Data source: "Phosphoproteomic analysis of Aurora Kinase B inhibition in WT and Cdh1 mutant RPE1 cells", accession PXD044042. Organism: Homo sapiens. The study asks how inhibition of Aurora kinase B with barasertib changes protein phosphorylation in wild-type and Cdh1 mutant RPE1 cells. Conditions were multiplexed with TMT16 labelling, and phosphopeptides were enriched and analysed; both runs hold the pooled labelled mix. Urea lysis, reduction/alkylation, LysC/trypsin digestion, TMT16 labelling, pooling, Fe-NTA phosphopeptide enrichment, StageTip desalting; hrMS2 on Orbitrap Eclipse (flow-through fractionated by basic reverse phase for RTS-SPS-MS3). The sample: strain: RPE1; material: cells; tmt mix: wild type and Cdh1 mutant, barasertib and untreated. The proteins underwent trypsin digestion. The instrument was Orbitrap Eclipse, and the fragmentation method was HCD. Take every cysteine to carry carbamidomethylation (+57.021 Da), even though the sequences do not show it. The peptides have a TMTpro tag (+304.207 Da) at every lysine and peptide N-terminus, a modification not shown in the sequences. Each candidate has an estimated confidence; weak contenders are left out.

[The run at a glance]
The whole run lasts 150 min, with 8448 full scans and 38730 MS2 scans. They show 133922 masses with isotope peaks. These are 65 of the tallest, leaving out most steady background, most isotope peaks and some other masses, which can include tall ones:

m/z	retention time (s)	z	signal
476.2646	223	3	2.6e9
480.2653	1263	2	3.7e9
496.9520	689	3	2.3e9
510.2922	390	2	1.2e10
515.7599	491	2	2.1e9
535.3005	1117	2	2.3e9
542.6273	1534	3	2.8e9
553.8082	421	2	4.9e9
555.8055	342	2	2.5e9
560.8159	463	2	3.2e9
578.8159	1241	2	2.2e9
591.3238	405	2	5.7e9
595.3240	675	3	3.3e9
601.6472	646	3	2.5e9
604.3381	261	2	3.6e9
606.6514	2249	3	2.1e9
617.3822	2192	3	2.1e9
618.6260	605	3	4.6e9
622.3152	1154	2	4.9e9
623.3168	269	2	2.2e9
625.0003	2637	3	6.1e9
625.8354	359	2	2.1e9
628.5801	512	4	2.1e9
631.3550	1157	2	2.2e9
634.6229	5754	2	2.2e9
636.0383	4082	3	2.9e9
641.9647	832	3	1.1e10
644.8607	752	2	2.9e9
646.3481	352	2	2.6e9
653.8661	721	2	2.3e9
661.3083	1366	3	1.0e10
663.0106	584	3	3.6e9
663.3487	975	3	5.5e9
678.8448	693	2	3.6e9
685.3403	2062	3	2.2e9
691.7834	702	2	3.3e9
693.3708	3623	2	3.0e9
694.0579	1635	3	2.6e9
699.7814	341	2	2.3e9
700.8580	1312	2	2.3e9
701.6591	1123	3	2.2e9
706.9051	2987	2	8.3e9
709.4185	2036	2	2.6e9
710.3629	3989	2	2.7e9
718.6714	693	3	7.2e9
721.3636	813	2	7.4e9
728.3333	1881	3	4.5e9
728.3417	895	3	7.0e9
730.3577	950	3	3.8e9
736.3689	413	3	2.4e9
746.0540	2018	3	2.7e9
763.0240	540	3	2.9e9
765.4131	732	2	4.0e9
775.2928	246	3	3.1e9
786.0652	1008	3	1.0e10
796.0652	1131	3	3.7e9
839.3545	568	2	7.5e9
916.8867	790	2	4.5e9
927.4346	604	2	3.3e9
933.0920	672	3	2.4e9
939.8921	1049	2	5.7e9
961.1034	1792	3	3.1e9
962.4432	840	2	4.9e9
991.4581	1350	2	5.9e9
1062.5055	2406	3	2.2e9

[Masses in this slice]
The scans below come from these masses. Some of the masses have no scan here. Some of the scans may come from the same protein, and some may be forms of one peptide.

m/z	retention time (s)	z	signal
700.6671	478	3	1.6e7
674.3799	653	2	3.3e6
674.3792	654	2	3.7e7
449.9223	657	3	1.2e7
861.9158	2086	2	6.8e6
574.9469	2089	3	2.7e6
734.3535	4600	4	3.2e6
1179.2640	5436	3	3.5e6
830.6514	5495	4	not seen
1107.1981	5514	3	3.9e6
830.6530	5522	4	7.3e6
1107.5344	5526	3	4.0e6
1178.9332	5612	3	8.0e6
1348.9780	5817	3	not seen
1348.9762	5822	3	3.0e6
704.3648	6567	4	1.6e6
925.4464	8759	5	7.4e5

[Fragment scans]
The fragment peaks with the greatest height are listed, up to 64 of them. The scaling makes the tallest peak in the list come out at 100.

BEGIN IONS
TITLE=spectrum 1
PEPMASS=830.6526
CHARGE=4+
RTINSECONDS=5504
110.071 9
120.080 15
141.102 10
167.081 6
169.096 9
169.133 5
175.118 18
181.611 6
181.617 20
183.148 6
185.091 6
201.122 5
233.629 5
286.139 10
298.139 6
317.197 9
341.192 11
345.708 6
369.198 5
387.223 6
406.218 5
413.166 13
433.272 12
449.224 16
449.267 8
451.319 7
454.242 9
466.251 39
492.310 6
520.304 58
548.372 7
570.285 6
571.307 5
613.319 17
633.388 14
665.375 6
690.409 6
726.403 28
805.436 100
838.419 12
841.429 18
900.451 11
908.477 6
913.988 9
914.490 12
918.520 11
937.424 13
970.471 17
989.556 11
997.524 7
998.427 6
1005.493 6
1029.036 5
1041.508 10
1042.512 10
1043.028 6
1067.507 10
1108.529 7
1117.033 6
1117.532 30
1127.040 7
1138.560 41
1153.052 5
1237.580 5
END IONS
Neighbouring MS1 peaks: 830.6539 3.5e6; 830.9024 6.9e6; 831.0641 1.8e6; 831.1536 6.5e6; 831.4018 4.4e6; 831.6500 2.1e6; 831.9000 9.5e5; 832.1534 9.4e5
Explained peaks: 805.44: b6; 520.30: b3; 1138.56: y10; 466.25: y4; 726.40: y6; 175.12: y1; 841.43: y7; 613.32: y5; 970.47: y8; 449.22: y4-NH3; 120.08: immonium F; 633.39: b4; 413.17: internal PAED; 914.49: b16-H3PO4²⁺+i; 989.56: b8; 918.52: b7; 341.19: internal PSR; 1042.51: y9+i; 1041.51: y9; 286.14: internal LGD; 141.10: internal AP-CO; 913.99: b16-H3PO4²⁺; 169.10: internal AP; 110.07: immonium H; 449.27: b2; 1117.03: y20-H3PO4²⁺; 492.31: a3; 690.41: b5; 185.09: internal PS; 167.08: internal PS-H2O; 298.14: internal PAE; 665.38: b11²⁺; 233.63: y4²⁺; 369.20: y3
Rank 1: GSALGDLAPSRPPSFS(ph)PCPAEDLFPGHR
Certainty: tentative
Alternatives: GSALGDLAPSRPPS(ph)FSPCPAEDLFPGHR (doubtful); GSALGDLAPS(ph)RPPSFSPCPAEDLFPGHR (doubtful)
Localization is not certain.

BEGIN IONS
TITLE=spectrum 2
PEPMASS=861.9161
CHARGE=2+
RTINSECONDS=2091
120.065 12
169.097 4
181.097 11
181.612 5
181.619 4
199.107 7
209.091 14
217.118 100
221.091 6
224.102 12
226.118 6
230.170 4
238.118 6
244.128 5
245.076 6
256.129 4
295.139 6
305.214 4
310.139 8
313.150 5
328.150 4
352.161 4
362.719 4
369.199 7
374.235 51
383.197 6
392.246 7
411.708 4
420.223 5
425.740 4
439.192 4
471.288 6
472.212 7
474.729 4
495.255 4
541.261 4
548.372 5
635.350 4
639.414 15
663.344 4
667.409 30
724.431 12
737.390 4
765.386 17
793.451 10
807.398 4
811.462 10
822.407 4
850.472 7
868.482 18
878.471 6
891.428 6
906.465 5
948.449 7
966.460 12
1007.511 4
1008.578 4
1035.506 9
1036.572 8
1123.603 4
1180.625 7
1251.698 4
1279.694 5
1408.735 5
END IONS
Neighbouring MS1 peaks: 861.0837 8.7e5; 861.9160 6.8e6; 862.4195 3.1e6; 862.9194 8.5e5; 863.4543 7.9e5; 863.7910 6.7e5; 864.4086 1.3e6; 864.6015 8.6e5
Explained peaks: 217.12: y2; 667.41: b4-H3PO4; 868.48: b7-H3PO4; 765.39: b4; 120.07: y1; 966.46: b7; 724.43: b5-H3PO4; 811.46: b6-H3PO4; 1036.57: b9-H3PO4; 472.21: b1; 1180.63: b11-H3PO4; 948.45: b7-H2O; 199.11: y2-H2O; 891.43: b6-H2O; 471.29: b2-H3PO4; 226.12: internal GPA; 238.12: internal PAS-H2O; 1279.69: b12-H3PO4; 244.13: internal VGS; 313.15: internal SGPA; 1408.74: b13-H3PO4; 822.41: b5; 305.21: intact tag; 541.26: internal PASGVE; 737.39: a4; 256.13: internal PAS; 328.15: y3-H2O; 1123.60: b10-H3PO4; 495.26: internal PPVGSG; 169.10: internal PA
Rank 1: S(ph)PPVGSGPASGVEPT
Certainty: confident
Alternatives: none

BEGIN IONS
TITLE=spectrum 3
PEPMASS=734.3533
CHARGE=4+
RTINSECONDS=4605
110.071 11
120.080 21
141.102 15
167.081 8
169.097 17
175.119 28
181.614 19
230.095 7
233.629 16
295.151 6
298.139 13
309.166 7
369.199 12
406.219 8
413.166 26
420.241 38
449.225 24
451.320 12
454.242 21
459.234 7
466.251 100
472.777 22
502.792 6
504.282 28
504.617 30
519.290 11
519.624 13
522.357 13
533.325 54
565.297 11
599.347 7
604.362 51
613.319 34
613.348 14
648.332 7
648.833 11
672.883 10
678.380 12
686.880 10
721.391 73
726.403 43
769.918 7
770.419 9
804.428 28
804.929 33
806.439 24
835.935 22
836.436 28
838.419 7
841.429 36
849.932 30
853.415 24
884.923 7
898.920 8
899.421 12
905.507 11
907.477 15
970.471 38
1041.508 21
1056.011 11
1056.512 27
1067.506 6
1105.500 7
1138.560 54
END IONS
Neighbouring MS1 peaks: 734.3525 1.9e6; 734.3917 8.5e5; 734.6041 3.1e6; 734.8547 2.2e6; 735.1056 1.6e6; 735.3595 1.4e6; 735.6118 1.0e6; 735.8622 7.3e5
Explained peaks: 466.25: y4; 721.39: b11-H3PO4²⁺; 533.33: b2; 1138.56: y10; 604.36: b3; 726.40: y6; 970.47: y8; 420.24: b1; 841.43: y7; 613.32: y5; 849.93: b13-H3PO4²⁺; 175.12: y1; 1056.51: b17-H3PO4²⁺+i; 413.17: internal PAED; 449.23: y4-NH3; 472.78: b6²⁺; 120.08: immonium F; 1041.51: y9; 169.10: internal AP; 233.63: y4²⁺; 141.10: internal AP-CO; 613.35: b9²⁺; 298.14: internal PAE; 369.20: y3; 899.42: b13²⁺+i; 1056.01: b17-H3PO4²⁺; 110.07: immonium H; 686.88: b10²⁺; 770.42: b12-H3PO4²⁺+i; 898.92: b13²⁺; 769.92: b12-H3PO4²⁺; 295.15: y2-NH3
Rank 1: DLAPSRPPSFS(ph)PCPAEDLFPGHR
Certainty: confident
Alternatives: none

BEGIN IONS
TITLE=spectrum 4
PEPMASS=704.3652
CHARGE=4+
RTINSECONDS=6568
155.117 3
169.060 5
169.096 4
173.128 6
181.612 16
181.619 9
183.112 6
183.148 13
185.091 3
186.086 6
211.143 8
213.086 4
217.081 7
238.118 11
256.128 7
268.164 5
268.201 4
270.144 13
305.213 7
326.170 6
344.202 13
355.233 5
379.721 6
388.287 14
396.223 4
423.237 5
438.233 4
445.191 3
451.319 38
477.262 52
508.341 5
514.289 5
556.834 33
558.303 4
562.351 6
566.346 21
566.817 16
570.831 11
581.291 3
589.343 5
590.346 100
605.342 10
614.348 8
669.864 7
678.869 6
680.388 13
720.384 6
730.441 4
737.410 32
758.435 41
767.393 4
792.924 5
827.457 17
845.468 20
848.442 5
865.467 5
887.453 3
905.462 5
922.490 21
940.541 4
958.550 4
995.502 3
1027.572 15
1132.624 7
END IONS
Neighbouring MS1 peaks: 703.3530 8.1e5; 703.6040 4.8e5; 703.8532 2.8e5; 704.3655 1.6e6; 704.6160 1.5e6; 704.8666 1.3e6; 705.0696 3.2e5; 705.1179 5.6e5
Explained peaks: 590.35: b3; 477.26: b2; 758.44: b5; 451.32: y1; 737.41: y4; 566.35: y2; 922.49: y6; 845.47: b6; 827.46: b6-H2O; 566.82: y8²⁺; 1027.57: b8-H3PO4; 183.15: internal IP-CO; 680.39: y3; 238.12: internal PAS-H2O; 211.14: internal IP; 217.08: internal SE; 305.21: intact tag; 256.13: internal PAS; 1132.62: y8; 720.38: y4-NH3; 326.17: internal DIP; 562.35: a3; 186.09: internal GQ; 865.47: y5; 848.44: y5-NH3; 905.46: y6-NH3; 268.16: internal PLG; 558.30: y8-NH3²⁺; 213.09: internal DP; 730.44: a5; 396.22: internal PLGQ; 958.55: b7; 169.10: internal PA; 940.54: b7-H2O; 445.19: internal SEID; 185.09: internal DP-CO
Rank 1: GDIPASIS(ph)LSEIDPLGQGNDK
Certainty: confident
Alternatives: none

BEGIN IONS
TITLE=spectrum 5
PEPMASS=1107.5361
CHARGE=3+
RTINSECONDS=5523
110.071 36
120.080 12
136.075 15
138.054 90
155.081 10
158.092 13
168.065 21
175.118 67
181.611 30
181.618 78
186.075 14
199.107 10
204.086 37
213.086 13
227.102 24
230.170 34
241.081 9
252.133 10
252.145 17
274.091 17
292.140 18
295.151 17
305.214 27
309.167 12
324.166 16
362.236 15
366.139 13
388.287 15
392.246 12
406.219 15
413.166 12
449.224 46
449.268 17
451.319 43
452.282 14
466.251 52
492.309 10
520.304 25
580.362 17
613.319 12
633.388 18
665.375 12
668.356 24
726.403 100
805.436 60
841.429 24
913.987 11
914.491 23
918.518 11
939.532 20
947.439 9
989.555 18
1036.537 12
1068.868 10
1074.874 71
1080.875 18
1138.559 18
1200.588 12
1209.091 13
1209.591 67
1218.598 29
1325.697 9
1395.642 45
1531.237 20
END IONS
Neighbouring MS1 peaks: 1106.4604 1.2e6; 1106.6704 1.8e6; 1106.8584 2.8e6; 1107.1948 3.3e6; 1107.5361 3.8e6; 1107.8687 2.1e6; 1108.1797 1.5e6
Explained peaks: 726.40: y6; 175.12: y1; 1209.59: y22-H3PO4²⁺+i; 805.44: b6; 466.25: y4; 449.22: y4-NH3; 1395.64: y12; 110.07: immonium H; 305.21: intact tag; 520.30: b3; 841.43: y7; 914.49: b16-H3PO4²⁺+i; 989.56: b8; 1138.56: y10; 292.14: internal PGH; 633.39: b4; 295.15: y2-NH3; 449.27: b2; 362.24: b1; 158.09: y1-NH3; 1209.09: y22-H3PO4²⁺; 613.32: y5; 120.08: immonium F; 665.38: b11²⁺; 413.17: internal PAED; 918.52: b7; 913.99: b16-H3PO4²⁺; 155.08: internal PG; 492.31: a3
Rank 1: GSALGDLAPSRPPSFS(ph)PCPAEDLFPGHR as its M+1 isotope
Certainty: fairly confident
Alternatives: GSALGDLAPSRPPS(ph)FSPCPAEDLFPGHR as its M+1 isotope (doubtful)
Localization is not certain.

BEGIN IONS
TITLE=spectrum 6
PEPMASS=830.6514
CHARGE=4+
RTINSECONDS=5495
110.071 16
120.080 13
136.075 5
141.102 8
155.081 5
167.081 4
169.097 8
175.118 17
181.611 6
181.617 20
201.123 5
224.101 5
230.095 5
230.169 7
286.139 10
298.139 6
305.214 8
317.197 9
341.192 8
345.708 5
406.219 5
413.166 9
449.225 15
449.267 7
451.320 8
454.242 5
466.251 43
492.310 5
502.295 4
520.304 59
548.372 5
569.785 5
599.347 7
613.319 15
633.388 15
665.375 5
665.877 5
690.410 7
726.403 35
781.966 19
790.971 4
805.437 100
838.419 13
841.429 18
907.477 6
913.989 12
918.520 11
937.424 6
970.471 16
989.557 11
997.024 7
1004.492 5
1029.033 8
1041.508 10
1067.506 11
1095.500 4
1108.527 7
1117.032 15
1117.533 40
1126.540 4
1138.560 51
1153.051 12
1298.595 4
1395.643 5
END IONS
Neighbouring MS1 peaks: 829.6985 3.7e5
Relative to scan 3, this peptide measures about 385.19 Da heavier. The peaks in common include scan 3's y1, y4, y5, y6, y7, y8, y9 and y10. Moved by the same mass, divided by the ion's charge: that scan's b1 to 805.44 (b6 here), b2 to 918.52 (b7 here), b3 to 989.56 (b8 here), b6²⁺ to 665.38 (b11²⁺ here).
Explained peaks: 805.44: b6; 520.30: b3; 1138.56: y10; 466.25: y4; 726.40: y6; 841.43: y7; 175.12: y1; 970.47: y8; 110.07: immonium H; 633.39: b4; 613.32: y5; 1117.03: y20-H3PO4²⁺; 449.23: y4-NH3; 120.08: immonium F; 913.99: b16-H3PO4²⁺; 918.52: b7; 989.56: b8; 1041.51: y9; 286.14: internal LGD; 413.17: internal PAED; 169.10: internal AP; 305.21: intact tag; 341.19: internal PSR; 141.10: internal AP-CO; 449.27: b2; 690.41: b5; 298.14: internal PAE; 492.31: a3; 569.79: y10²⁺; 155.08: internal PG; 665.88: b11²⁺+i; 665.38: b11²⁺; 1395.64: y12; 1298.60: y11; 502.30: b3-H2O
Rank 1: GSALGDLAPSRPPSFS(ph)PCPAEDLFPGHR
Certainty: leaning
Alternatives: GSALGDLAPSRPPS(ph)FSPCPAEDLFPGHR (doubtful); GSALGDLAPS(ph)RPPSFSPCPAEDLFPGHR (doubtful)
Localization is not certain.

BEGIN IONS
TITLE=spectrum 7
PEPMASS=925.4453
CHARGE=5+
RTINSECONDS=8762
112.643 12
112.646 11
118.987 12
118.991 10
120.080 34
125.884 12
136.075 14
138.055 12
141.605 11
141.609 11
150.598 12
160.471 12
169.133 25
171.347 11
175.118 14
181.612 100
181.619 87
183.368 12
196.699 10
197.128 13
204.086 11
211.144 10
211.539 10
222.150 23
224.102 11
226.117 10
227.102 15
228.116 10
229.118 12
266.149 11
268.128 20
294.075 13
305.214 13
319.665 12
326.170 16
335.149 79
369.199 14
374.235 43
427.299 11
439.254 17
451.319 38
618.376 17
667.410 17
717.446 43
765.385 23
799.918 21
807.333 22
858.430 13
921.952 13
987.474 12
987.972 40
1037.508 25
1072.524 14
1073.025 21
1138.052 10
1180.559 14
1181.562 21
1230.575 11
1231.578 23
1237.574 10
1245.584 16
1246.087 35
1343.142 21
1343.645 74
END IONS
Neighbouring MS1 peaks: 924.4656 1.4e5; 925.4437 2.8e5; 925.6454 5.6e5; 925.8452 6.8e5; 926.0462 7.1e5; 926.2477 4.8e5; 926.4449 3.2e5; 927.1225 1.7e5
Explained peaks: 335.15: y2; 120.08: immonium F; 765.39: b4; 1343.14: y23²⁺; 799.92: y13²⁺; 1073.03: y18²⁺+i; 667.41: b4-H3PO4; 326.17: internal VEP; 1072.52: y18²⁺; 1180.56: y20²⁺; 175.12: y1; 305.21: intact tag; 921.95: y15²⁺; 987.47: y16²⁺; 1230.58: y10; 226.12: internal GPA
Rank 1: S(ph)PPVGSGPASGVEPTSFPVESEAVMEDVLRPLEQALEDCR
Certainty: fairly confident
Alternatives: none

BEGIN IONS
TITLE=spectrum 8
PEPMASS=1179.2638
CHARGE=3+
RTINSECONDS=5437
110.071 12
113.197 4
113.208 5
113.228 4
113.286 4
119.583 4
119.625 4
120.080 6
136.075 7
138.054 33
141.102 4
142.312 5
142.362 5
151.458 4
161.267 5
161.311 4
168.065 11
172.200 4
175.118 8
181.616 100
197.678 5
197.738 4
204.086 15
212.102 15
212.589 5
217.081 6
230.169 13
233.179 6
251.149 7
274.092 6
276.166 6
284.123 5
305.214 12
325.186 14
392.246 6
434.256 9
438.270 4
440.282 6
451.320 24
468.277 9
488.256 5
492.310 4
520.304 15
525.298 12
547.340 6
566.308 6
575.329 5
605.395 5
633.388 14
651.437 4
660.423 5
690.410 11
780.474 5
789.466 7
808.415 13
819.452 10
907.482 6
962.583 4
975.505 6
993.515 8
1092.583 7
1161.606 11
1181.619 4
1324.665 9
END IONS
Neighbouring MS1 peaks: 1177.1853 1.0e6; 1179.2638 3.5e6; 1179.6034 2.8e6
Explained peaks: 451.32: y1; 520.30: b2; 633.39: b3; 325.19: internal PNI; 110.07: immonium H; 305.21: intact tag; 1161.61: b9-H2O; 690.41: b4; 819.45: b5; 1324.67: b10-H2O; 993.52: b7; 1092.58: b8; 136.08: immonium Y; 392.25: b1; 975.51: b7-H2O; 605.40: a3; 575.33: internal PNIIH; 780.47: y4; 438.27: internal PNII; 492.31: a2; 962.58: y6-H3PO4; 651.44: y3
Rank 1: SQLGESSVSYPNIIHIDSENLS(ph)ETVK as its M+1 isotope
Certainty: tentative
Alternatives: SQLGESSVS(ph)YPNIIHIDSENLSETVK as its M+1 isotope (doubtful); SQLGESSVSYPNIIHIDS(ph)ENLSETVK as its M+1 isotope (doubtful)
Localization is not certain.

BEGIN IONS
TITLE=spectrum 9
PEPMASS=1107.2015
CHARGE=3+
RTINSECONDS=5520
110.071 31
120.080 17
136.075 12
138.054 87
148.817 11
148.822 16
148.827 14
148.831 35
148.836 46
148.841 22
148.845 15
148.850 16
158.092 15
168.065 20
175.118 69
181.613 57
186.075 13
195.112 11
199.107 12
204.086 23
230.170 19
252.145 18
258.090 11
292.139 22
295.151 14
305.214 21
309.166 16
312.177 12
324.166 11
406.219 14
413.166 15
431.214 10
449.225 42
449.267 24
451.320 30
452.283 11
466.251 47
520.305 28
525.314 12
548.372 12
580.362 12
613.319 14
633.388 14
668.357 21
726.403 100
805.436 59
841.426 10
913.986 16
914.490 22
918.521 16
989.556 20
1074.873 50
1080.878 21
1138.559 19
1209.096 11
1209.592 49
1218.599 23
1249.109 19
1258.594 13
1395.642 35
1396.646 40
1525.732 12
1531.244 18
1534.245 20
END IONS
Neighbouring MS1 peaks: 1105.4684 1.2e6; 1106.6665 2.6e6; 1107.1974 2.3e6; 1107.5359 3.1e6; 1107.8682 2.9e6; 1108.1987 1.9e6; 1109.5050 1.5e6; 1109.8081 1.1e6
Compared with scan 3, the neutral mass is about 385.20 Da heavier. Shared peaks include scan 3's y1, y4, y5, y6, y7 and y10. Moved by the same mass: scan 3's b1 to 805.44 (b6 here), b2 to 918.52 (b7 here), b3 to 989.56 (b8 here).
Explained peaks: 726.40: y6; 175.12: y1; 805.44: b6; 466.25: y4; 449.23: y4-NH3; 1396.65: y12+i; 1395.64: y12; 110.07: immonium H; 520.31: b3; 449.27: b2; 292.14: internal PGH; 914.49: b16-H3PO4²⁺+i; 305.21: intact tag; 989.56: b8; 1138.56: y10; 120.08: immonium F; 918.52: b7; 913.99: b16-H3PO4²⁺; 413.17: internal PAED; 158.09: y1-NH3; 295.15: y2-NH3; 633.39: b4; 613.32: y5; 312.18: y2; 1209.10: y22-H3PO4²⁺; 841.43: y7
Rank 1: GSALGDLAPSRPPSFS(ph)PCPAEDLFPGHR
Certainty: leaning
Alternatives: GSALGDLAPS(ph)RPPSFSPCPAEDLFPGHR (doubtful); GSALGDLAPSRPPS(ph)FSPCPAEDLFPGHR (doubtful)
Localization is not certain.

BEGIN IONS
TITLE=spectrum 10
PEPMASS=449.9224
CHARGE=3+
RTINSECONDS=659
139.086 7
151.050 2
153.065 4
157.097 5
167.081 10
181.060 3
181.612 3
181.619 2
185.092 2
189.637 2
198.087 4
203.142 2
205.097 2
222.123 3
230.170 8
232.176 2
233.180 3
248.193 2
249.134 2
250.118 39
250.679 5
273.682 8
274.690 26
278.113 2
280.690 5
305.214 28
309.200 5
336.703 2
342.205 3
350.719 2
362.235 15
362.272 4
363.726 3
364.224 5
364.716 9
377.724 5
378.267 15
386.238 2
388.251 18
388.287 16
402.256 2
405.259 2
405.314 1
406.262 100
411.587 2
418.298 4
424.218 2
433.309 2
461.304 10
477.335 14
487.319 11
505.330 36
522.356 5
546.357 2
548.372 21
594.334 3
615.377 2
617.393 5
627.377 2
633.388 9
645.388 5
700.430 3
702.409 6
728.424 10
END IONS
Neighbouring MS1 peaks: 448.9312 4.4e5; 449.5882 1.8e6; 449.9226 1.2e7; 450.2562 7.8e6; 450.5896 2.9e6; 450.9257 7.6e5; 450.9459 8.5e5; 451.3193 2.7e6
Explained peaks: 305.21: intact tag; 274.69: y2²⁺; 548.37: y2; 362.24: b1; 633.39: b4; 702.41: b5-H3PO4; 309.20: y3-H3PO4²⁺; 617.39: y3-H3PO4; 433.31: y1-H2O; 615.38: b4-H2O; 546.36: b3
Rank 1: GIASS(ph)PK
Certainty: fairly confident
Alternatives: none

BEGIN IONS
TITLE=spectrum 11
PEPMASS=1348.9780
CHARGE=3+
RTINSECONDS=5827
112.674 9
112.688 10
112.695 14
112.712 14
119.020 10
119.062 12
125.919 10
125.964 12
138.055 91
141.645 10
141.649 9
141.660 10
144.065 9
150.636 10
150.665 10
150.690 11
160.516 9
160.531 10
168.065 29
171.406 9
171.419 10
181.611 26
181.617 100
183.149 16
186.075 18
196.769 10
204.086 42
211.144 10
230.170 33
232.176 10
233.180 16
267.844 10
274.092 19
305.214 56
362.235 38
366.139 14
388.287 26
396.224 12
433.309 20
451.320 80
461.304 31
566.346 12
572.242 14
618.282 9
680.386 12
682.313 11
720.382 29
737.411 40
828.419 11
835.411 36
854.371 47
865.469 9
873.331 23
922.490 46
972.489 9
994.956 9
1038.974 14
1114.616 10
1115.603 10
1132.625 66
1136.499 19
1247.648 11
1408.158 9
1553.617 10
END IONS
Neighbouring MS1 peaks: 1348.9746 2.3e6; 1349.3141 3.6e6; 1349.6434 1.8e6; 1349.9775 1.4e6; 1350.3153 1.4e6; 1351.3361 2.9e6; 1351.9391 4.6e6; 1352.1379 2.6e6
Explained peaks: 451.32: y1; 1132.63: y8; 305.21: intact tag; 854.37: b14²⁺; 922.49: y6; 737.41: y4; 362.24: b1; 835.41: b6; 461.30: b2; 720.38: b5; 433.31: a2; 1136.50: b9; 396.22: internal PLGQ; 566.35: y2; 680.39: y3; 1247.65: y9; 1114.62: y8-H2O; 1115.60: y8-NH3; 994.96: b17²⁺; 1408.16: b25-H3PO4²⁺; 865.47: y5
Rank 1: GVGSDDGEDENRGDIPASISLS(ph)EIDPLGQGNDK
Certainty: doubtful
Alternatives: GVGSDDGEDENRGDIPASIS(ph)LSEIDPLGQGNDK (doubtful); GVGSDDGEDENRGDIPAS(ph)ISLSEIDPLGQGNDK (doubtful)
Localization is not certain.

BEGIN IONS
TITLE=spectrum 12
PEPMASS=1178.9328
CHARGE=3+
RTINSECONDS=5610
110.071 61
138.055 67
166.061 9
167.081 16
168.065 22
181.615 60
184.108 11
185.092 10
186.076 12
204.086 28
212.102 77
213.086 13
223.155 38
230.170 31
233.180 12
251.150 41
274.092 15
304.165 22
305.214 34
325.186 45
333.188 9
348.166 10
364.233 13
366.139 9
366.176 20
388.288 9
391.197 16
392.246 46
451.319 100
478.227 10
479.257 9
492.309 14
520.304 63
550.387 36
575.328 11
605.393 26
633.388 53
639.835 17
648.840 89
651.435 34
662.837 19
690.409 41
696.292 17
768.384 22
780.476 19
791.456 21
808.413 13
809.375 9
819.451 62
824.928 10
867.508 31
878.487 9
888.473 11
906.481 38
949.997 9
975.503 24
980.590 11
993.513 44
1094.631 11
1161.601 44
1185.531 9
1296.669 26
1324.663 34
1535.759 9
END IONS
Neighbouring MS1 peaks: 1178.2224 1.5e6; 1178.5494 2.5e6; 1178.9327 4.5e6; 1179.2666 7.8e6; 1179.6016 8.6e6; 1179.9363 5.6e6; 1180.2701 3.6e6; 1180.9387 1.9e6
Explained peaks: 451.32: y1; 212.10: internal PN; 520.30: b2; 819.45: b5; 110.07: immonium H; 633.39: b3; 392.25: b1; 325.19: internal PNI; 993.51: b7; 1161.60: b9-H3PO4; 251.15: internal IH; 690.41: b4; 906.48: b6; 223.16: internal IH-CO; 550.39: y2; 305.21: intact tag; 651.44: y3; 1324.66: b10-H3PO4; 867.51: y5; 605.39: a3; 975.50: b7-H2O; 791.46: a5; 366.18: internal HID; 780.48: y4; 492.31: a2; 364.23: internal IIH; 1094.63: y7; 575.33: internal PNIIH; 980.59: y6; 888.47: b6-H2O; 184.11: internal PN-CO; 878.49: a6; 1535.76: b12-H3PO4; 950.00: b15-H3PO4²⁺; 479.26: internal IHID
Rank 1: SQLGESSVS(ph)YPNIIHIDSENLSETVK
Certainty: confident
Alternatives: none

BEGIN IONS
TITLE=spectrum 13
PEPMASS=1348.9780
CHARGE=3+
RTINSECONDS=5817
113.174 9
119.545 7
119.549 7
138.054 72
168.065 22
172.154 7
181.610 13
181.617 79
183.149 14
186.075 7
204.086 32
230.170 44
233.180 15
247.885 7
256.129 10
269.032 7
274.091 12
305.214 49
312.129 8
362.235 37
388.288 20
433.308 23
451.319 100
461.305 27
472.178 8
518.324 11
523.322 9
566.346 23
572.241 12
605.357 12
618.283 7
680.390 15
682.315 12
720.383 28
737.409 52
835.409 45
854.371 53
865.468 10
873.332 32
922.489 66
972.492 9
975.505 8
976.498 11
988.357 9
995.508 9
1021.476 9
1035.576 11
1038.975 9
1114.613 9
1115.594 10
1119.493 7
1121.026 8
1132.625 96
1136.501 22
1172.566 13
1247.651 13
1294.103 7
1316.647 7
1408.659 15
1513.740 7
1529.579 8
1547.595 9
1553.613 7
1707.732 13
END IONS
Explained peaks: 451.32: y1; 1132.63: y8; 922.49: y6; 854.37: b14²⁺; 737.41: y4; 305.21: intact tag; 835.41: b6; 362.24: b1; 720.38: b5; 461.31: b2; 433.31: a2; 566.35: y2; 1136.50: b9; 680.39: y3; 1707.73: b14; 1247.65: y9; 605.36: b4; 1035.58: y7; 518.32: b3; 256.13: internal PAS; 1115.59: y8-NH3; 865.47: y5; 1114.61: y8-H2O; 1021.48: b8; 1294.10: b23-H3PO4²⁺
Rank 1: GVGSDDGEDENRGDIPASIS(ph)LSEIDPLGQGNDK
Certainty: doubtful
Alternatives: GVGSDDGEDENRGDIPASISLS(ph)EIDPLGQGNDK (doubtful); GVGSDDGEDENRGDIPAS(ph)ISLSEIDPLGQGNDK (doubtful)
Localization is not certain.

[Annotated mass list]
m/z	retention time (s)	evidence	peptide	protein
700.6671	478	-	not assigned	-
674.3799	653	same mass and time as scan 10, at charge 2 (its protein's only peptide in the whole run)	GIASS(ph)PK	CT45A10 (rests on one peptide)
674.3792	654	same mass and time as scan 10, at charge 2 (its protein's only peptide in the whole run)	GIASS(ph)PK	CT45A10 (rests on one peptide)
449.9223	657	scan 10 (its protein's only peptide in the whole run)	GIASS(ph)PK	CT45A10 (rests on one peptide)
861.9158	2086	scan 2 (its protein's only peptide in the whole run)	S(ph)PPVGSGPASGVEPT	SRA1 (rests on one peptide)
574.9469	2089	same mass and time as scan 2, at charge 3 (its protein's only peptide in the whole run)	S(ph)PPVGSGPASGVEPT	SRA1 (rests on one peptide)
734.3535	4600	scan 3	DLAPSRPPSFS(ph)PCPAEDLFPGHR	LRCH4
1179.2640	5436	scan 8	SQLGESSVSYPNIIHIDSENLS(ph)ETVK as its M+1 isotope (uncertain)	VEPH1, if the peptide is right
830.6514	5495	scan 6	GSALGDLAPSRPPSFS(ph)PCPAEDLFPGHR (site uncertain)	LRCH4
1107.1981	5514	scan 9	GSALGDLAPSRPPSFS(ph)PCPAEDLFPGHR (site uncertain)	LRCH4
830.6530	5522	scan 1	GSALGDLAPSRPPSFS(ph)PCPAEDLFPGHR (site uncertain)	LRCH4
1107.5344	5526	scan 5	GSALGDLAPSRPPSFS(ph)PCPAEDLFPGHR as its M+1 isotope (site uncertain)	LRCH4
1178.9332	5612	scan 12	SQLGESSVS(ph)YPNIIHIDSENLSETVK	VEPH1
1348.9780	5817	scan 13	GVGSDDGEDENRGDIPASIS(ph)LSEIDPLGQGNDK (site uncertain)	VEPH1
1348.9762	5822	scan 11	GVGSDDGEDENRGDIPASISLS(ph)EIDPLGQGNDK (site uncertain)	VEPH1
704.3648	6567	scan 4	GDIPASIS(ph)LSEIDPLGQGNDK	VEPH1
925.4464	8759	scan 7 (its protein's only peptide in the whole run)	S(ph)PPVGSGPASGVEPTSFPVESEAVMEDVLRPLEQALEDCR	SRA1 (rests on one peptide)

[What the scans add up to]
- Scans 1, 3, 5, 6 and 9: 2 peptides of Leucine-rich repeat and calponin homology domain-containing protein 4 (LRCH4, O75427). These scans cover residues 266-293 of its 683 residues.
- Scans 2 and 7: 2 peptides of Steroid receptor RNA activator 1 (SRA1, Q9HD15). These scans cover residues 75-114 of its 224 residues.
- Scans 4, 11, 12 and 13: 3 peptides of Ventricular zone-expressed PH domain-containing protein homolog 1 (VEPH1, Q14D04). These scans cover residues 459-491 and 501-526 of its 833 residues. Scan 8 may belong here too.